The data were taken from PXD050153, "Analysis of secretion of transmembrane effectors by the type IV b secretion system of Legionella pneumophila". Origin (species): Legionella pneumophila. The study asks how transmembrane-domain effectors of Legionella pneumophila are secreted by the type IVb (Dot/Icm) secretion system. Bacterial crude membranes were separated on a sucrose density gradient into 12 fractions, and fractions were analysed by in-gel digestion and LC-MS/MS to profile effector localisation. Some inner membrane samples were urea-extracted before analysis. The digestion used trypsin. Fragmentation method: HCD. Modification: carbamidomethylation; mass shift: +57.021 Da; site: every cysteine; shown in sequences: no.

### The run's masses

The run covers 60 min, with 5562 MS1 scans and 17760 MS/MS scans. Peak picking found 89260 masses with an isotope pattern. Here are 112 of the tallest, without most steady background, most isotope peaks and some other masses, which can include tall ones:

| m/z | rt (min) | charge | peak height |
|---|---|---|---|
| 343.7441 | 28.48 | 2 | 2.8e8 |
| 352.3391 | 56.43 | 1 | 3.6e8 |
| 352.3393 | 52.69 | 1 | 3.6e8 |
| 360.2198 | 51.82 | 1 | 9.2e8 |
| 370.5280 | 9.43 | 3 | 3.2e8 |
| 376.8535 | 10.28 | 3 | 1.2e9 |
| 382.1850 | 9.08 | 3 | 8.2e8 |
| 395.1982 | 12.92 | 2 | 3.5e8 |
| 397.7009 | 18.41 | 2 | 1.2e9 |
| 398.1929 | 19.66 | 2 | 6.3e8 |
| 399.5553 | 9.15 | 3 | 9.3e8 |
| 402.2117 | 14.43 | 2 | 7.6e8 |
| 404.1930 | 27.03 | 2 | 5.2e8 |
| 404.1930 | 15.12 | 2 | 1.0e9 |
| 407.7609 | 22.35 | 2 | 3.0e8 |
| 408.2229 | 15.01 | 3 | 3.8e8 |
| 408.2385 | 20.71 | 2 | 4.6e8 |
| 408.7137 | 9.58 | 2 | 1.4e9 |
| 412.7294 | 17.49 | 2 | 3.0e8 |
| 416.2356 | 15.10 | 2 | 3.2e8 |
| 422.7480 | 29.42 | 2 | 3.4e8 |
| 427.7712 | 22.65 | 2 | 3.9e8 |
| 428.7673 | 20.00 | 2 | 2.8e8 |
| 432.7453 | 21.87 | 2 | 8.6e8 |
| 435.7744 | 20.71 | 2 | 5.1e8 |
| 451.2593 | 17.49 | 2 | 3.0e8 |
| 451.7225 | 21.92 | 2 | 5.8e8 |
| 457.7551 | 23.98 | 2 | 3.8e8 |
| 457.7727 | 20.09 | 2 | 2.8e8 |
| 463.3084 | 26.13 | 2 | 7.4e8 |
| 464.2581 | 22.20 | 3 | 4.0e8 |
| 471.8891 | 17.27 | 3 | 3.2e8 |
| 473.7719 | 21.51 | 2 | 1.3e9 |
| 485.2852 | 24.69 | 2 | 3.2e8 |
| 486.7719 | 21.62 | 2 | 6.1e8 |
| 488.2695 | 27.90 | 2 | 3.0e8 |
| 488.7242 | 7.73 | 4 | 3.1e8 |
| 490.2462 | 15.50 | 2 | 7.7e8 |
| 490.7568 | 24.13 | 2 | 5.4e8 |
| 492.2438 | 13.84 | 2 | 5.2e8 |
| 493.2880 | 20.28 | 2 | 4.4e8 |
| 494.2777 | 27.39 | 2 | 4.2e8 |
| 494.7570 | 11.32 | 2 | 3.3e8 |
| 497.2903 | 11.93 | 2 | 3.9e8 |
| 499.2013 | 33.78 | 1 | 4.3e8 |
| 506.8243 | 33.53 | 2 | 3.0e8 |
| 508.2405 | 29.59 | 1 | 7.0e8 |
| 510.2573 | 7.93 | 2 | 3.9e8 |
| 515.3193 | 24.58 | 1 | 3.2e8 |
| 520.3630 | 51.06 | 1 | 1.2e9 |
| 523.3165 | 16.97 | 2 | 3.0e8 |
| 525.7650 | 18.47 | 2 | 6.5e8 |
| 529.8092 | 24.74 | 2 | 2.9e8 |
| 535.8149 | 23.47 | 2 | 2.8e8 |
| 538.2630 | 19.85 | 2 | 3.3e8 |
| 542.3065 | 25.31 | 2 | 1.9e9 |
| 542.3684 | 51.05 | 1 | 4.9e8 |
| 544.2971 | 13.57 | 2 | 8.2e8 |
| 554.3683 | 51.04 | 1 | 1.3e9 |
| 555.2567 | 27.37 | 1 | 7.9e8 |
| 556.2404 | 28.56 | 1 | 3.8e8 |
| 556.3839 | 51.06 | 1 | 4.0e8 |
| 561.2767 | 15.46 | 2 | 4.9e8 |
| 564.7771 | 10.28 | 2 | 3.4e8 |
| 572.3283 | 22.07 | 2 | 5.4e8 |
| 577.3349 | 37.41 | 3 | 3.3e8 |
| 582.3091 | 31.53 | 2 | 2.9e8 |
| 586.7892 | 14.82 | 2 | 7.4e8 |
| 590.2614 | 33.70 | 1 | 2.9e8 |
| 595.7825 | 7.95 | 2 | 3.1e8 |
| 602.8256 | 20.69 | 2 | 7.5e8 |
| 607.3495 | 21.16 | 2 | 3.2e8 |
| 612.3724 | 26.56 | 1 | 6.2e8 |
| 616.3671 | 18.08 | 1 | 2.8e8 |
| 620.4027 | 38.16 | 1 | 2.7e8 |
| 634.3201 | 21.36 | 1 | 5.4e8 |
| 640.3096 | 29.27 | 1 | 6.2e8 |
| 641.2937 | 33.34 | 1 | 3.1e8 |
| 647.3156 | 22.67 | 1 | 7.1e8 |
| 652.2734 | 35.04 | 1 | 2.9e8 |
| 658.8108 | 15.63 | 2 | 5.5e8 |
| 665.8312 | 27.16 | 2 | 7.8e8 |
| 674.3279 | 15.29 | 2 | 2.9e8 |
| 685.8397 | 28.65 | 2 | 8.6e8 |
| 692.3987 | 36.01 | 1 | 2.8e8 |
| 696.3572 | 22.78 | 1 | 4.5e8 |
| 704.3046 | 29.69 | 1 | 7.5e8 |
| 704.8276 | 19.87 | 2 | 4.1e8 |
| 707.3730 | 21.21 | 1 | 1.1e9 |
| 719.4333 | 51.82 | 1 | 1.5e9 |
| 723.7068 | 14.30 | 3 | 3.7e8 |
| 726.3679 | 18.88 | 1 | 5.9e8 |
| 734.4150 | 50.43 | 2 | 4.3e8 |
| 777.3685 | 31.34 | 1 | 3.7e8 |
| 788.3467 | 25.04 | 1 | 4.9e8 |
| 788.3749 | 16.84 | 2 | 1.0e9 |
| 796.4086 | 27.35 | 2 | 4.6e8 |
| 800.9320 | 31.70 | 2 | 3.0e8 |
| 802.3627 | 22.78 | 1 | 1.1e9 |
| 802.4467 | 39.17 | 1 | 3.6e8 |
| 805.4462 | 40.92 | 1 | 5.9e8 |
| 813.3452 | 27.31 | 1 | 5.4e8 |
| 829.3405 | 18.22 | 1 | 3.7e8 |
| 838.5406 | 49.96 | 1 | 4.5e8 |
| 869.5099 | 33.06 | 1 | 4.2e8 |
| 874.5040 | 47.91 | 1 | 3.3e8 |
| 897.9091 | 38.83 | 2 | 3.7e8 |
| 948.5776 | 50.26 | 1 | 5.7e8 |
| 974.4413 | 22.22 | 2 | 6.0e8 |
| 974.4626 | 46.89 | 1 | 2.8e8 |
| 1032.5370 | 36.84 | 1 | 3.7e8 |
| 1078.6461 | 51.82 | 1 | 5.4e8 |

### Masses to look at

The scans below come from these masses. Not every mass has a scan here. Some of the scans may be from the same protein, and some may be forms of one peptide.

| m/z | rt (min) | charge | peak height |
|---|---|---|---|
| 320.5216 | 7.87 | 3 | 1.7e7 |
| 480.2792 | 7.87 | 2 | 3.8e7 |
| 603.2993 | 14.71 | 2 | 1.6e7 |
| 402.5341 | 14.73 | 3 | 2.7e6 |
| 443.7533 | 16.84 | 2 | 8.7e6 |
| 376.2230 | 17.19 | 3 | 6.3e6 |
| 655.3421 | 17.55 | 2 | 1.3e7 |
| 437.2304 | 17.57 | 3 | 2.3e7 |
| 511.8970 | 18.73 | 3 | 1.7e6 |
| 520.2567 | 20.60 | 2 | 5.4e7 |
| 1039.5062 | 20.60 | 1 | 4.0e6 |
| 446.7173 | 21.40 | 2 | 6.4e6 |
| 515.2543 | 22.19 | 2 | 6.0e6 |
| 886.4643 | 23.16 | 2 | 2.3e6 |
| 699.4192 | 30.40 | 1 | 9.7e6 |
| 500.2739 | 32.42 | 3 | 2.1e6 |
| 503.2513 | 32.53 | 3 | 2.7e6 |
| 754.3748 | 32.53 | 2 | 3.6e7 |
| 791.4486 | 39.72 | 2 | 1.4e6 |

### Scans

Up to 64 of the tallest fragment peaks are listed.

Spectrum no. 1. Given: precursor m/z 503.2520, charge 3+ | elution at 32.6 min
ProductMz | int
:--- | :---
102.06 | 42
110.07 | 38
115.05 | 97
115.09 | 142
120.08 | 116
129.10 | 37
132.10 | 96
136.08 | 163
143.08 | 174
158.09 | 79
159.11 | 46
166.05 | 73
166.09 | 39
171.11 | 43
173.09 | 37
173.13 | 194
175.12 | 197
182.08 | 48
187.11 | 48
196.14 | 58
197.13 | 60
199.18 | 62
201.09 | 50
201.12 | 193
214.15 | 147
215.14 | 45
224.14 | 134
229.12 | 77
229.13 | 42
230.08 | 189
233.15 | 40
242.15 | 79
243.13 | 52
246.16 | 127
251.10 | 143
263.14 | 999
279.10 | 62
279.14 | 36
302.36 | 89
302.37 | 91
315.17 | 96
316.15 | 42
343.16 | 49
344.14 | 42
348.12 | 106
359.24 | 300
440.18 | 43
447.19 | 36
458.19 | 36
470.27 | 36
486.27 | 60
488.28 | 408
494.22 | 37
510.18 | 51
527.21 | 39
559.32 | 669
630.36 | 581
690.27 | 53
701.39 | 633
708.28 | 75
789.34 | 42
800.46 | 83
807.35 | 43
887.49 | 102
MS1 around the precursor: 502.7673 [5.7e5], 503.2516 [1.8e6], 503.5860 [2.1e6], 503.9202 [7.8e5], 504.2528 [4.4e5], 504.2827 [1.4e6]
Explained peaks:
175.12: y1 +R
246.16: y2 +A
359.24: y3 +L
488.28: y4 +E
559.32: y5 +A
630.36: y6 +A
701.39: y7 +A
800.46: y8 +V
887.49: y9 +S
115.05: b2 +GG
230.08: b3 +D
343.16: b4 +I
458.19: b5 +D
708.28: b7 +YS
807.35: b8 +V
158.09: y1-NH3
229.13: y2-NH3
470.27: y4-H2O
440.18: b5-H2O
690.27: b7-H2O
789.34: b8-H2O
315.17: a4
115.09: internal-AA-CO
143.08: internal-AA
159.11: internal-SV-CO
171.11: internal-VA
173.09: internal-AE-CO
187.11: internal-SV
201.09: internal-AE
201.12: internal-DI-CO
215.14: internal-EL-CO
229.12: internal-DI
242.15: internal-VAA
243.13: internal-EL
251.10: internal-YS
279.10: internal-DY
344.14: internal-DID
102.06: immonium E
136.08: immonium Y
Assignment: GGDIDYSVAAAELAR
Confidence: firm, 99%
Alternatives: none found
Protein: ATP synthase epsilon chain (atpC, Q5ZRA2)

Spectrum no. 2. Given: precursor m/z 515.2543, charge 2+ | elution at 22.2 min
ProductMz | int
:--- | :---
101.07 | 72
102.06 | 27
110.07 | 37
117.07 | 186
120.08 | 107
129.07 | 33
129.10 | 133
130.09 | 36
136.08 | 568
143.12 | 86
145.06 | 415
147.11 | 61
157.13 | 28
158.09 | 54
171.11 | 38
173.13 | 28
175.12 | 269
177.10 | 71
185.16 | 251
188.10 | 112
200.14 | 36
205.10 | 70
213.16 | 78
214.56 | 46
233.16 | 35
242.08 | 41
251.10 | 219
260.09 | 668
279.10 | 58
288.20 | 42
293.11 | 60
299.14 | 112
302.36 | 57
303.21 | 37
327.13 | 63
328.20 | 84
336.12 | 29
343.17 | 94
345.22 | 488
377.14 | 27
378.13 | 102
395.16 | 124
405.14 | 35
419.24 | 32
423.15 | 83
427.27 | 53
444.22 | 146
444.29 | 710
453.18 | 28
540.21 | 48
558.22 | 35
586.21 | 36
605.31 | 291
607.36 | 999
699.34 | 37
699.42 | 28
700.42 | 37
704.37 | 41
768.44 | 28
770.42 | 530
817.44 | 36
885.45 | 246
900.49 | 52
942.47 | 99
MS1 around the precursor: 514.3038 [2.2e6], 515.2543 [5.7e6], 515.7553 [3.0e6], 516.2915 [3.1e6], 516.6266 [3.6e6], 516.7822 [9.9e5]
Explained peaks:
175.12: y1 +R
288.20: y2 +L
345.22: y3 +G
444.29: y4 +V
607.36: y5 +Y
770.42: y6 +Y
885.45: y7 +D
942.47: y8 +G
145.06: b2 +SG
260.09: b3 +D
423.15: b4 +Y
586.21: b5 +Y
158.09: y1-NH3
328.20: y3-NH3
427.27: y4-NH3
242.08: b3-H2O
405.14: b4-H2O
117.07: a2
395.16: a4
558.22: a5
143.12: internal-GL-CO
171.11: internal-GL
251.10: internal-DY-CO
279.10: internal-DY
299.14: internal-YY-CO
327.13: internal-YY
336.12: internal-GDY
136.08: immonium Y
Assignment: SGDYYVGLR
Confidence: firm, 99%
Alternatives: none found
Protein: N-acetylmuramoyl-L-alanine amidase AmiC (O6C86_00245, A0AAP3HAV8)

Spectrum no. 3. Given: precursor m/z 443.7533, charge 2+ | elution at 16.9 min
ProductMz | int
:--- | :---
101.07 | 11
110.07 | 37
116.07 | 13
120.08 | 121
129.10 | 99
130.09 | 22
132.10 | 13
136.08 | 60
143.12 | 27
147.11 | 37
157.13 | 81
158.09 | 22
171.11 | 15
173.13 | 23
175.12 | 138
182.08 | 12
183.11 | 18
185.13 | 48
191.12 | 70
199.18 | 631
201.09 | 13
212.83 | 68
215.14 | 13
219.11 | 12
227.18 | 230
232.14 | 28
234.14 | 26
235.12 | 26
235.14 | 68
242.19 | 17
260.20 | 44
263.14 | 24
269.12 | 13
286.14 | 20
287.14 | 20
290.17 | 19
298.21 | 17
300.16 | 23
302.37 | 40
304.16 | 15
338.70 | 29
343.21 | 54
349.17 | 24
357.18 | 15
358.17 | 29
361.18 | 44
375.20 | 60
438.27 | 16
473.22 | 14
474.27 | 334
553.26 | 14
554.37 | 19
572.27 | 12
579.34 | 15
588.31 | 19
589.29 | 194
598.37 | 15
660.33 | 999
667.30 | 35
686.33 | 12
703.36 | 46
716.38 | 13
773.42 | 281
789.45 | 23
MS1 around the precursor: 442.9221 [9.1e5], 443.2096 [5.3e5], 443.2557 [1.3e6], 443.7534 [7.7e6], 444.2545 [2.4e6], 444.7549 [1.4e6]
Explained peaks:
175.12: y1 +R
304.16: y2 +E
375.20: y3 +A
474.27: y4 +V
589.29: y5 +D
660.33: y6 +A
773.42: y7 +L
227.18: b2 +IL
298.21: b3 +A
158.09: y1-NH3
287.14: y2-NH3
358.17: y3-NH3
572.27: y5-NH3
199.18: a2
143.12: internal-VA-CO
157.13: internal-LA-CO
171.11: internal-VA
185.13: internal-LA
201.09: internal-AE
286.14: internal-ADV
300.16: internal-LAD
357.18: internal-ADVA
Assignment: ILADVAER
Confidence: firm, 99%
Alternatives: none found
Protein: ATP synthase epsilon chain (atpC, Q5ZRA2)

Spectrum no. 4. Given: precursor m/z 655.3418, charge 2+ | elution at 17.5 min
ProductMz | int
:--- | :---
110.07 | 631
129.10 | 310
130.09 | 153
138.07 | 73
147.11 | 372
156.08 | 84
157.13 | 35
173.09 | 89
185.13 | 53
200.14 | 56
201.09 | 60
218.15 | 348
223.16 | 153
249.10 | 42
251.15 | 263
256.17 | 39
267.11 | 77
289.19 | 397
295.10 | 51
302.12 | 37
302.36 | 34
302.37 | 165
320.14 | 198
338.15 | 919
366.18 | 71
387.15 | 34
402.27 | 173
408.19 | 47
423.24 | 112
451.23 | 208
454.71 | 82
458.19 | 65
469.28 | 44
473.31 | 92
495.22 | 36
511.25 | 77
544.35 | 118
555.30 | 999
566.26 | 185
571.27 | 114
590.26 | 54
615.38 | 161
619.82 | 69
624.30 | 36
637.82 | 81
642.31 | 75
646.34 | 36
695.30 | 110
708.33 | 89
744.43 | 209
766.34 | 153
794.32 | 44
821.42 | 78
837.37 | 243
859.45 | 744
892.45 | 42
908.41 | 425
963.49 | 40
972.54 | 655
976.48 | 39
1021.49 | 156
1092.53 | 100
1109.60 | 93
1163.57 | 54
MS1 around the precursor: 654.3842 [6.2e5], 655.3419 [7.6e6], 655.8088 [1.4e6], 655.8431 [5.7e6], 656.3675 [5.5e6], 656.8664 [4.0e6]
Explained peaks:
147.11: y1 +K
218.15: y2 +A
289.19: y3 +A
402.27: y4 +L
473.31: y5 +A
544.35: y6 +A
615.38: y7 +A
744.43: y8 +E
859.45: y9 +D
972.54: y10 +L
1109.60: y11 +H
555.30: y11++
619.82: y12++ +E
201.09: b2 +AE
338.15: b3 +H
451.23: b4 +L
566.26: b5 +D
695.30: b6 +E
766.34: b7 +A
837.37: b8 +A
908.41: b9 +A
454.71: b9++
1021.49: b10 +L
511.25: b10++
1092.53: b11 +A
1163.57: b12 +A
129.10: y1-H2O
130.09: y1-NH3
200.14: y2-H2O
320.14: b3-H2O
173.09: a2
423.24: a4
646.34: parent-H2O++
157.13: internal-AL-CO
185.13: internal-AL
223.16: internal-HL-CO
249.10: internal-EH-H2O
251.15: internal-HL
256.17: internal-AAL
267.11: internal-EH
366.18: internal-HLD
387.15: internal-DEAA
495.22: internal-EHLD
110.07: immonium H
Assignment: AEHLDEAAALAAK
Confidence: firm, 99%
Alternatives: none found
Protein: ATP synthase epsilon chain (atpC, Q5ZRA2)

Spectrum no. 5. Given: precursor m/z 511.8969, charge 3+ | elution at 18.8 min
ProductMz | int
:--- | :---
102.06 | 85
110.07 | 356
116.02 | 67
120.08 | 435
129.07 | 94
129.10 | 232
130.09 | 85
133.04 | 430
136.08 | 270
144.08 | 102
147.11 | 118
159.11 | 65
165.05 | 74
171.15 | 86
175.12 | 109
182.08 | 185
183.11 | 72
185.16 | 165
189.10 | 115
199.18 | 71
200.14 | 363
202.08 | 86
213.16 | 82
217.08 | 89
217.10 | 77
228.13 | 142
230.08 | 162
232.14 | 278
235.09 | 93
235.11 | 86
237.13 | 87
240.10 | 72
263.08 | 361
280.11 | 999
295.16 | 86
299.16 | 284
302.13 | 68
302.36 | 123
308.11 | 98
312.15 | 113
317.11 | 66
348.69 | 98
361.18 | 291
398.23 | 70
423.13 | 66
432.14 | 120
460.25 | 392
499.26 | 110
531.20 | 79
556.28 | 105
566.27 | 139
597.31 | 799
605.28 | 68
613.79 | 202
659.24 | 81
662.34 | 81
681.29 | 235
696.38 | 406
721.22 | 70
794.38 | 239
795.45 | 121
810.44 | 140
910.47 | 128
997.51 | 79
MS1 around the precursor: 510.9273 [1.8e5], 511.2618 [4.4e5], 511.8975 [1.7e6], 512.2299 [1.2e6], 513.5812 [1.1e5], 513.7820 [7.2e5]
Explained peaks:
175.12: y1 +R
232.14: y2 +G
361.18: y3 +E
460.25: y4 +V
597.31: y5 +H
299.16: y5++
696.38: y6 +V
348.69: y6++
795.45: y7 +V
398.23: y7++
910.47: y8 +D
997.51: y9 +S
499.26: y9++
556.28: y10++ +N
613.79: y11++ +D
308.11: b2 +CF
423.13: b3 +D
605.28: y11-NH3++
721.22: b6-H2O
133.04: a1
280.11: a2
202.08: internal-NS
230.08: internal-DN
237.13: internal-VH
302.13: internal-SDV
317.11: internal-DNS
432.14: internal-DNSD
102.06: immonium E
110.07: immonium H
120.08: immonium F
Assignment: CFDNSDVVHVEGR
Confidence: firm, 99%
Alternatives: none found
Protein: Ribosome-binding ATPase YchF (engD, A0A378KC87)

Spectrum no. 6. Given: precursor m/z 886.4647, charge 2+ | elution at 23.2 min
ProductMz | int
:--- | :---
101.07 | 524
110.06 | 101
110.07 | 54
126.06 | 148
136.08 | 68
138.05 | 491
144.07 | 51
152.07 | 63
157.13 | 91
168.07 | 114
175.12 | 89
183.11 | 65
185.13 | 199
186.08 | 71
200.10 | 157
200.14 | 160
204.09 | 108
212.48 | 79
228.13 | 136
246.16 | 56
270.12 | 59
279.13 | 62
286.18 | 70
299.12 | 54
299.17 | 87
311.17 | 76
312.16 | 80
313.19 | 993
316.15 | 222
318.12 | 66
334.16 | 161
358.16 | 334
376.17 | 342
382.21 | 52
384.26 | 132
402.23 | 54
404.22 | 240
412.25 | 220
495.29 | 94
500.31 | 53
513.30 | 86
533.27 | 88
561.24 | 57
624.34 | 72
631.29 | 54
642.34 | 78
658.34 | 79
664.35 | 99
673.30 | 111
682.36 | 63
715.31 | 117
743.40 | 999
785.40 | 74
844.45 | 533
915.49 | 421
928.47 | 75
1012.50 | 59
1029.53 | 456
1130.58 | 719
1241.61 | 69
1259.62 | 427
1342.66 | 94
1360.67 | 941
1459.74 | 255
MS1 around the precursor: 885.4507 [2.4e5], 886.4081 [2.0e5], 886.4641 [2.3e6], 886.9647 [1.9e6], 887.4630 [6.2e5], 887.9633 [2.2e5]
Explained peaks:
175.12: y1 +R
246.16: y2 +A
404.22: y4 +SA
533.27: y5 +E
844.45: y8 +TPL
915.49: y9 +A
1130.58: y11 +TN
1259.62: y12 +E
1360.67: y13 +T
1459.74: y14 +V
185.13: b2 +LA
313.19: b3 +Q
412.25: b4 +V
513.30: b5 +T
642.34: b6 +E
928.47: b9 +TNA
1241.61: y12-H2O
1342.66: y13-H2O
785.40: y15-H2O++
495.29: b5-H2O
624.34: b6-H2O
157.13: a2
384.26: a4
200.10: internal-AQ
200.14: internal-QV-CO
228.13: internal-QV
299.17: internal-AQV
101.07: immonium Q
Assignment: LAQVTETNATPLESAAR
Confidence: firm, 99%
Alternatives: none found
Protein: Amino acid permease (JBK99_11195, A0AAN5Q329)

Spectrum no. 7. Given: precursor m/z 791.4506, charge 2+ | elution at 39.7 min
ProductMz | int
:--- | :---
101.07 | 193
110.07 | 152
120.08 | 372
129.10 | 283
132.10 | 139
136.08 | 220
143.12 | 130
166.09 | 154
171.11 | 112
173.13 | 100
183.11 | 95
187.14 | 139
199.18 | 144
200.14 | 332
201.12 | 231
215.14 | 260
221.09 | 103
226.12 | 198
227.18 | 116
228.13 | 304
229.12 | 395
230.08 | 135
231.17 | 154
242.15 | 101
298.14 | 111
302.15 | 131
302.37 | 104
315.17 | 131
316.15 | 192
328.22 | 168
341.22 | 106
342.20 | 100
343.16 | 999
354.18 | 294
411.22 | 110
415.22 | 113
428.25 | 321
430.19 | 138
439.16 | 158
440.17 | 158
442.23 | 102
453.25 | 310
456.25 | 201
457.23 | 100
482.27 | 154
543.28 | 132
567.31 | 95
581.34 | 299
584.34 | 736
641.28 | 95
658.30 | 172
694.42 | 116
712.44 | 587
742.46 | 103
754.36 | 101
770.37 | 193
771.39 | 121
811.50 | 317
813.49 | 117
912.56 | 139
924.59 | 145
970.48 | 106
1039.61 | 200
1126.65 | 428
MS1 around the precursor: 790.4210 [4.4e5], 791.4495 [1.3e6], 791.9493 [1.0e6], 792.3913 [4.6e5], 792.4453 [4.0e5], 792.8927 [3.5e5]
Explained peaks:
132.10: y1 +I
231.17: y2 +V
584.34: y5 +PQQ
712.44: y6 +K
811.50: y7 +V
924.59: y8 +I
1039.61: y9 +D
1126.65: y10 +S
229.12: b2 +LD
343.16: b3 +N
456.25: b4 +L
543.28: b5 +S
658.30: b6 +D
771.39: b7 +I
341.22: y3-H2O
342.20: y3-NH3
567.31: y5-NH3
641.28: b6-NH3
754.36: b7-NH3
201.12: a2
315.17: a3
428.25: a4
200.14: internal-NL-CO
226.12: internal-PQ
228.13: internal-NL
230.08: internal-DN
298.14: internal-LSD-H2O
316.15: internal-LSD
354.18: internal-PQQ
415.22: internal-SDIV
430.19: internal-DNLS
453.25: internal-PQQV
482.27: internal-KPQQ
101.07: immonium Q
Assignment: LDNLSDIVKPQQVI
Confidence: tentative, 45%
Alternatives: LDNLSDIVKPQQVL, tentative, 45%
Protein: Ribosome-binding ATPase YchF (engD, A0A378KC87)

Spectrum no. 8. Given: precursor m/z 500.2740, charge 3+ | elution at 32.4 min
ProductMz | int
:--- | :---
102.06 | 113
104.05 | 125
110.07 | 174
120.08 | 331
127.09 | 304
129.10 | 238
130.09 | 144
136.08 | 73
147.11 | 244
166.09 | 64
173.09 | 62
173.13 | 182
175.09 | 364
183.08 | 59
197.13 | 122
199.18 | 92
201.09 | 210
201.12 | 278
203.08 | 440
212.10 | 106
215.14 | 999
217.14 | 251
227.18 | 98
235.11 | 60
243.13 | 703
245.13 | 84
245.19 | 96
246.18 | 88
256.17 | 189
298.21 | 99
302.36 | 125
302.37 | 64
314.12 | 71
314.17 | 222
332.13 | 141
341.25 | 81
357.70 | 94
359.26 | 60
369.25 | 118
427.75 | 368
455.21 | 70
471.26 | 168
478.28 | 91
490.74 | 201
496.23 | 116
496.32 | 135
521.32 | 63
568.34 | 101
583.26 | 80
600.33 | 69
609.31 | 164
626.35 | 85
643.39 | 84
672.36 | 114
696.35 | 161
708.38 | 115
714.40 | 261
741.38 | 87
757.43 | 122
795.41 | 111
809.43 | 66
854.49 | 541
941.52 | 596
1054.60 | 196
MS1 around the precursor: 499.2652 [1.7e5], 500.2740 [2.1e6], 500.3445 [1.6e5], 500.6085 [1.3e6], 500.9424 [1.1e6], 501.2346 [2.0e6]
Explained peaks:
147.11: y1 +K
246.18: y2 +V
359.26: y3 +I
496.32: y4 +H
643.39: y5 +F
757.43: y6 +N
854.49: y7 +P
427.75: y7++
941.52: y8 +S
471.26: y8++
1054.60: y9 +I
243.13: b2 +IE
314.17: b3 +A
129.10: y1-H2O
130.09: y1-NH3
341.25: y3-H2O
215.14: a2
173.09: internal-EA-CO
173.13: internal-IS-CO
175.09: internal-AM-CO
183.08: internal-EA-H2O
201.09: internal-EA
201.12: internal-IS
203.08: internal-AM
212.10: internal-PN
217.14: internal-MI-CO
245.13: internal-MI
314.12: internal-EAM-H2O
332.13: internal-EAM
496.23: internal-PNFH
609.31: internal-PNFHI
708.38: internal-PNFHIV
102.06: immonium E
104.05: immonium M
110.07: immonium H
120.08: immonium F
Assignment: IEAMISPNFHIVK
Confidence: firm, 99%
Alternatives: none found
Protein: N-acetylmuramoyl-L-alanine amidase AmiC (O6C86_00245, A0AAP3HAV8)

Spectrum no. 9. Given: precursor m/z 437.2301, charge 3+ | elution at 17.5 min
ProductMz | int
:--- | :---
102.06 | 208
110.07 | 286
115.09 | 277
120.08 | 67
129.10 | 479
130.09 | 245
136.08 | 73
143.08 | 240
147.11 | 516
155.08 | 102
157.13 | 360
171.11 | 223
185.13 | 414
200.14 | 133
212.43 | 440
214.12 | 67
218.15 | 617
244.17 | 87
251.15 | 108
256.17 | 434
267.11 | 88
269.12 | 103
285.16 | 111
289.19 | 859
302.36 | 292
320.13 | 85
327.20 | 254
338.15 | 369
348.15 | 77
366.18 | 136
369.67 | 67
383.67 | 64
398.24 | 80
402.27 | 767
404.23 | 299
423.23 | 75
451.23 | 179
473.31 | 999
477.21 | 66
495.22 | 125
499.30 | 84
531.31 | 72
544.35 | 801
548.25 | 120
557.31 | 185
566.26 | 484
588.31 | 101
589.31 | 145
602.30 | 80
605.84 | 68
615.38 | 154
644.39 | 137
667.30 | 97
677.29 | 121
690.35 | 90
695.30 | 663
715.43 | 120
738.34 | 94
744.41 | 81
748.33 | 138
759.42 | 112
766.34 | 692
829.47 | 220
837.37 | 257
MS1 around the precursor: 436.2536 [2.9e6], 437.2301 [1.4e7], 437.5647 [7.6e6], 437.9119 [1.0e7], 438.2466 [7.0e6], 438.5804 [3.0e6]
Same neutral mass as scan 4, at another charge and at about the same time. The peaks in common include scan 4's b8, y1, y2, y3, y4, y5, y6 and y7.
Explained peaks:
147.11: y1 +K
218.15: y2 +A
289.19: y3 +A
402.27: y4 +L
473.31: y5 +A
544.35: y6 +A
615.38: y7 +A
338.15: b3 +AEH
451.23: b4 +L
566.26: b5 +D
695.30: b6 +E
348.15: b6++
766.34: b7 +A
383.67: b7++
837.37: b8 +A
129.10: y1-H2O
130.09: y1-NH3
200.14: y2-H2O
320.13: b3-H2O
548.25: b5-H2O
677.29: b6-H2O
748.33: b7-H2O
423.23: a4
667.30: a6
738.34: a7
115.09: internal-AA-CO
143.08: internal-AA
157.13: internal-AL-CO
185.13: internal-AL
214.12: internal-AAA
251.15: internal-HL
256.17: internal-AAL
267.11: internal-EH
327.20: internal-AAAL
366.18: internal-HLD
495.22: internal-EHLD
102.06: immonium E
110.07: immonium H
Assignment: AEHLDEAAALAAK
Confidence: firm, 99%
Alternatives: none found
Protein: ATP synthase epsilon chain (atpC, Q5ZRA2)
Probable co-eluting peptide: TPGNINAIRPMK/3 at m/z 437.91, with y4 531.31, y5 644.39, y6 715.43, y7 829.47

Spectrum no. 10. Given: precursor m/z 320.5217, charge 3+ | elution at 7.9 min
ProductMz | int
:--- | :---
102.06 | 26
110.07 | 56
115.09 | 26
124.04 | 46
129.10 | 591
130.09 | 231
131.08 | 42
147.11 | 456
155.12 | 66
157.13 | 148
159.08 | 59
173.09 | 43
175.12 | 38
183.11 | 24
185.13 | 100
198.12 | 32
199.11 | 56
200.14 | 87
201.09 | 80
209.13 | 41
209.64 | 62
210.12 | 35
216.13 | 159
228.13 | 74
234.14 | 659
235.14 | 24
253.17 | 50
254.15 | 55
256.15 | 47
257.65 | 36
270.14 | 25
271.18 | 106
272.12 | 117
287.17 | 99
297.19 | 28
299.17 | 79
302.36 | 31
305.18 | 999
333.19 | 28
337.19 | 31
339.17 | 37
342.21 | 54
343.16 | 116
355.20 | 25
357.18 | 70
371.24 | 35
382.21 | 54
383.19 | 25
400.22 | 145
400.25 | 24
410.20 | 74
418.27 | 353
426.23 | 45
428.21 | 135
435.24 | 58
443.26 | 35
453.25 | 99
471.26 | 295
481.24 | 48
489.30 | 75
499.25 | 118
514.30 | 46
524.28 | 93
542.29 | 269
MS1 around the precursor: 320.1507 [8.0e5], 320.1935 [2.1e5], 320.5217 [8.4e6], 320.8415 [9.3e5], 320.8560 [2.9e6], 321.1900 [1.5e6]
Explained peaks:
147.11: y1 +K
234.14: y2 +S
305.18: y3 +A
418.27: y4 +I
209.64: y4++
489.30: y5 +A
200.14: b2 +AK
271.18: b3 +A
400.22: b4 +E
471.26: b5 +A
542.29: b6 +A
129.10: y1-H2O
130.09: y1-NH3
216.13: y2-H2O
287.17: y3-H2O
400.25: y4-H2O
183.11: b2-NH3
253.17: b3-H2O
254.15: b3-NH3
382.21: b4-H2O
383.19: b4-NH3
453.25: b5-H2O
524.28: b6-H2O
355.20: b8-NH3++
443.26: a5
514.30: a6
131.08: internal-AS-CO
157.13: internal-AI-CO
159.08: internal-AS
173.09: internal-AE-CO
185.13: internal-AI
201.09: internal-AE
272.12: internal-AEA
343.16: internal-AEAA
102.06: immonium E
Assignment: AKAEAAIASK
Confidence: firm, 99%
Alternatives: none found
Protein: ATP synthase epsilon chain (atpC, Q5ZRA2)

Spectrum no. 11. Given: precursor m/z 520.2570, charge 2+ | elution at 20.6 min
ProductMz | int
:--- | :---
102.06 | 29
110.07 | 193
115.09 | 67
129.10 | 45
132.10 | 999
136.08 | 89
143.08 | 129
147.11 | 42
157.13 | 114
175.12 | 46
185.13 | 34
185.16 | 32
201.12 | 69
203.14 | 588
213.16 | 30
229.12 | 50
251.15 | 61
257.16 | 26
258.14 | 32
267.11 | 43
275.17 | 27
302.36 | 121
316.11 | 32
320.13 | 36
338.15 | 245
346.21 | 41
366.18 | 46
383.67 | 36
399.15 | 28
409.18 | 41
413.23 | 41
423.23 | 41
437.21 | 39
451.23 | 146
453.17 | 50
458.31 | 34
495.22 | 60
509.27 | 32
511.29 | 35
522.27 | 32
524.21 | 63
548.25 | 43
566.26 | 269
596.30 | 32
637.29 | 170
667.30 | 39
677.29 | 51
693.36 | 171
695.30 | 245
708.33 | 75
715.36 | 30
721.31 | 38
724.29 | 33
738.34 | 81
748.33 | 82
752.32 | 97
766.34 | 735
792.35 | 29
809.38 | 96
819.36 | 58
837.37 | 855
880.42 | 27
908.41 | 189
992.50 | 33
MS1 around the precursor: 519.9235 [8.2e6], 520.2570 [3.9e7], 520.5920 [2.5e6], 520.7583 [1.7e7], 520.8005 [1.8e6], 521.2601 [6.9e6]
Against scan 9, this peptide measures about 270.17 Da lighter. Recurring here: scan 9's b3, b4, b5, b6, b7, b7++ and b8. Shifted by that mass: that scan's y4 to 132.10 (y1 here), y5 to 203.14 (y2 here).
Explained peaks:
132.10: y1 +L
203.14: y2 +A
338.15: b3 +AEH
451.23: b4 +L
566.26: b5 +D
695.30: b6 +E
766.34: b7 +A
383.67: b7++
837.37: b8 +A
908.41: b9 +A
185.13: y2-H2O
320.13: b3-H2O
548.25: b5-H2O
677.29: b6-H2O
748.33: b7-H2O
819.36: b8-H2O
423.23: a4
667.30: a6
738.34: a7
809.38: a8
880.42: a9
115.09: internal-AA-CO
143.08: internal-AA
201.12: internal-LD-CO
229.12: internal-LD
251.15: internal-HL
267.11: internal-EH
316.11: internal-DEA
366.18: internal-HLD
495.22: internal-EHLD
102.06: immonium E
110.07: immonium H
Assignment: AEHLDEAAAL
Confidence: firm, 99%
Alternatives: none found
Protein: ATP synthase epsilon chain (atpC, Q5ZRA2)

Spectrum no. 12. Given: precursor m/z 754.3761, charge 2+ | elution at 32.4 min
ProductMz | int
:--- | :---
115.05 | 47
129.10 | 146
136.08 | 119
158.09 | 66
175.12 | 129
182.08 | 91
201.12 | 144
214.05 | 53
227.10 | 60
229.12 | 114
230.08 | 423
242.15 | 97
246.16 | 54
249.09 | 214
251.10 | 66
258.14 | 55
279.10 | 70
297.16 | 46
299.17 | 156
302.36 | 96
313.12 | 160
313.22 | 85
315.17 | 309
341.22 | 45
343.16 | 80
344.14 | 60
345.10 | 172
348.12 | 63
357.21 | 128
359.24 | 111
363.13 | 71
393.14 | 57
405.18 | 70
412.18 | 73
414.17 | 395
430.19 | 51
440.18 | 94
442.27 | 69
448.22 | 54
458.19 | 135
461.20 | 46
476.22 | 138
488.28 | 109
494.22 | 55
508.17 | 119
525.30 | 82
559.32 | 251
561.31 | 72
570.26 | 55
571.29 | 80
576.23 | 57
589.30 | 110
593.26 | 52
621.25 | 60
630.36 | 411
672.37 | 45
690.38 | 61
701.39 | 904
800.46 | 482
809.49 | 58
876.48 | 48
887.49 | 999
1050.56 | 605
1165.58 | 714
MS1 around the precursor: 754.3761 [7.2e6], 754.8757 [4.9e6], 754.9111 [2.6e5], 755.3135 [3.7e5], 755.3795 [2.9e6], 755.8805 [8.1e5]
Same neutral mass as scan 1, at another charge and at about the same time. The peaks in common include that scan's y2, y3, y4, y5, y6, y7, y8 and y9.
Explained peaks:
175.12: y1 +R
246.16: y2 +A
359.24: y3 +L
488.28: y4 +E
559.32: y5 +A
630.36: y6 +A
701.39: y7 +A
800.46: y8 +V
887.49: y9 +S
1050.56: y10 +Y
1165.58: y11 +D
115.05: b2 +GG
230.08: b3 +D
343.16: b4 +I
458.19: b5 +D
621.25: b6 +Y
158.09: y1-NH3
440.18: b5-H2O
315.17: a4
430.19: a5
593.26: a6
201.12: internal-DI-CO
229.12: internal-DI
242.15: internal-VAA
251.10: internal-YS
258.14: internal-SVA
279.10: internal-DY
344.14: internal-DID
136.08: immonium Y
Assignment: GGDIDYSVAAAELAR
Confidence: firm, 99%
Alternatives: none found
Protein: ATP synthase epsilon chain (atpC, Q5ZRA2)

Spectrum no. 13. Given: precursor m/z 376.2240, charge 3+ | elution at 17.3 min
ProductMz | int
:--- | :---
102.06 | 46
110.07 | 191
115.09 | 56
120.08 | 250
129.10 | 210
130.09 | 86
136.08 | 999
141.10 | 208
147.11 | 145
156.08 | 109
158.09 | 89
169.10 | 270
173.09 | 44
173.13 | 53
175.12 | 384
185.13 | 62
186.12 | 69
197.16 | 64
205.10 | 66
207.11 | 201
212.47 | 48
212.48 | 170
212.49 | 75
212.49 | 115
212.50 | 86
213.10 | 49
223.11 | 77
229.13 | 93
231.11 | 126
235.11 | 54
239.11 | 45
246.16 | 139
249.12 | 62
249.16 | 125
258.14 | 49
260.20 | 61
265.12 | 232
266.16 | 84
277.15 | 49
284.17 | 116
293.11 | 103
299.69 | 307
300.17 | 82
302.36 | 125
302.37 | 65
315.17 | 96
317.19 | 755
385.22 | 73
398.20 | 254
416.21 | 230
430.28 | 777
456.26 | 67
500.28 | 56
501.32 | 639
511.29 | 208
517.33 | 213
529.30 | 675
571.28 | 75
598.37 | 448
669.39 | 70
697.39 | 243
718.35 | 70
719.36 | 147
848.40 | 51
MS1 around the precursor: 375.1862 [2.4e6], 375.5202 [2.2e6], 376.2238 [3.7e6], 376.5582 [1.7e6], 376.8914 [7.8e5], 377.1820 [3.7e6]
Explained peaks:
175.12: y1 +R
246.16: y2 +A
317.19: y3 +A
430.28: y4 +I
501.32: y5 +A
598.37: y6 +P
299.69: y6++
186.12: b2 +KG
315.17: b3 +E
416.21: b4 +T
529.30: b5 +L
697.39: b7 +PA
158.09: y1-NH3
229.13: y2-NH3
300.17: y3-NH3
169.10: b2-NH3
398.20: b4-H2O
511.29: b5-H2O
669.39: a7
185.13: internal-AI
102.06: immonium E
Assignment: KGETLPAIAAR
Confidence: firm, 99%
Alternatives: none found
Protein: N-acetylmuramoyl-L-alanine amidase AmiC (O6C86_00245, A0AAP3HAV8)

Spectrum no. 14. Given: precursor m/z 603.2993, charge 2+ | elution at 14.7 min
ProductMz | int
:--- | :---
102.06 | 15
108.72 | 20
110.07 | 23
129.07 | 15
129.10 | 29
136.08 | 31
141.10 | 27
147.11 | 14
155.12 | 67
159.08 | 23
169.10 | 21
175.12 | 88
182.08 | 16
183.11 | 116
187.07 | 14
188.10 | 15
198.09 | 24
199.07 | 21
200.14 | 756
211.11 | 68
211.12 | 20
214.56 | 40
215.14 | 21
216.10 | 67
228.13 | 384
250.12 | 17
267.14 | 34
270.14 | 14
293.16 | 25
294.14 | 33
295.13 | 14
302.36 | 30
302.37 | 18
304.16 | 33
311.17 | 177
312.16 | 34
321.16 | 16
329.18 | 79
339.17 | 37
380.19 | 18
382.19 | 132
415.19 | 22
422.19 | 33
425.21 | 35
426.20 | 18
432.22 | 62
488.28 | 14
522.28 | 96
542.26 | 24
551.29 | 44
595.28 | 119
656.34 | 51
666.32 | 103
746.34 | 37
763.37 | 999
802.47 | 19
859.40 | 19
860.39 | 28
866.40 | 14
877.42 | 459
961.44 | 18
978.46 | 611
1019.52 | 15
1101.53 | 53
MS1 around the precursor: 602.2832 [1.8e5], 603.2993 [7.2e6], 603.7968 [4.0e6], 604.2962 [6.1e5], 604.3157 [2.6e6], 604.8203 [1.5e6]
Explained peaks:
175.12: y1 +R
304.16: y2 +E
432.22: y3 +Q
595.28: y4 +Y
666.32: y5 +A
763.37: y6 +P
382.19: y6++
877.42: y7 +N
978.46: y8 +T
228.13: b2 +NL
329.18: b3 +T
415.19: y3-NH3
746.34: y6-NH3
859.40: y7-H2O
860.39: y7-NH3
961.44: y8-NH3
211.11: b2-NH3
311.17: b3-H2O
312.16: b3-NH3
425.21: b4-H2O
426.20: b4-NH3
200.14: a2
141.10: internal-PA-CO
169.10: internal-PA
188.10: internal-TN-CO
198.09: internal-TN-H2O
215.14: internal-LT
216.10: internal-TN
102.06: immonium E
136.08: immonium Y
Assignment: NLTNPAYQER
Confidence: firm, 99%
Alternatives: none found
Protein: N-acetylmuramoyl-L-alanine amidase AmiC (O6C86_00245, A0AAP3HAV8)

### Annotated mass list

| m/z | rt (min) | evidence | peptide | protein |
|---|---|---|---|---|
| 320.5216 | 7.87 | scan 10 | AKAEAAIASK | atpC |
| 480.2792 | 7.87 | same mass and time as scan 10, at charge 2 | AKAEAAIASK | atpC |
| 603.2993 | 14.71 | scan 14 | NLTNPAYQER | N-acetylmuramoyl-L-alanine amidase AmiC (A0AAP3HAV8) |
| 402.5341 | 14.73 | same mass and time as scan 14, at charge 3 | NLTNPAYQER | N-acetylmuramoyl-L-alanine amidase AmiC (A0AAP3HAV8) |
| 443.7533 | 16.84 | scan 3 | ILADVAER | atpC |
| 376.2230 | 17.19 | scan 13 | KGETLPAIAAR | N-acetylmuramoyl-L-alanine amidase AmiC (A0AAP3HAV8) |
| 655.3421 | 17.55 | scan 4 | AEHLDEAAALAAK | atpC |
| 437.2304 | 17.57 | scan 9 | AEHLDEAAALAAK | atpC |
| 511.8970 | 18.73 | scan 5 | CFDNSDVVHVEGR | engD |
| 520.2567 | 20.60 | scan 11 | AEHLDEAAAL | atpC |
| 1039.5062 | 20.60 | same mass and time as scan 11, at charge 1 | AEHLDEAAAL | atpC |
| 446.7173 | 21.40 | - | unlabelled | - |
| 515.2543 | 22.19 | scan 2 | SGDYYVGLR | N-acetylmuramoyl-L-alanine amidase AmiC (A0AAP3HAV8) |
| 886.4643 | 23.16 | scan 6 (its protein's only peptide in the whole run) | LAQVTETNATPLESAAR | Amino acid permease (A0AAN5Q329) (rests on one peptide) |
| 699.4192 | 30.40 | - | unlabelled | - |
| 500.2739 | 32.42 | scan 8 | IEAMISPNFHIVK | N-acetylmuramoyl-L-alanine amidase AmiC (A0AAP3HAV8) |
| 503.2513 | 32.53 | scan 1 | GGDIDYSVAAAELAR | atpC |
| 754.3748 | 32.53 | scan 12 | GGDIDYSVAAAELAR | atpC |
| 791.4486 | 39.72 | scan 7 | LDNLSDIVKPQQVI (I or L uncertain) | engD |

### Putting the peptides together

- Scans 1, 3, 4, 9, 10, 11 and 12: 5 peptides of ATP synthase epsilon chain (atpC, Q5ZRA2). These scans cover residues 79-124 of its 140 residues.
- Scans 2, 8, 13 and 14: 4 peptides of N-acetylmuramoyl-L-alanine amidase AmiC (O6C86_00245, A0AAP3HAV8). These scans cover residues 239-247, 388-397 and 420-443 of its 476 residues.
- Scans 5 and 7: 2 peptides of Ribosome-binding ATPase YchF (engD, A0A378KC87). These scans cover residues 51-64 and 106-118 of its 363 residues.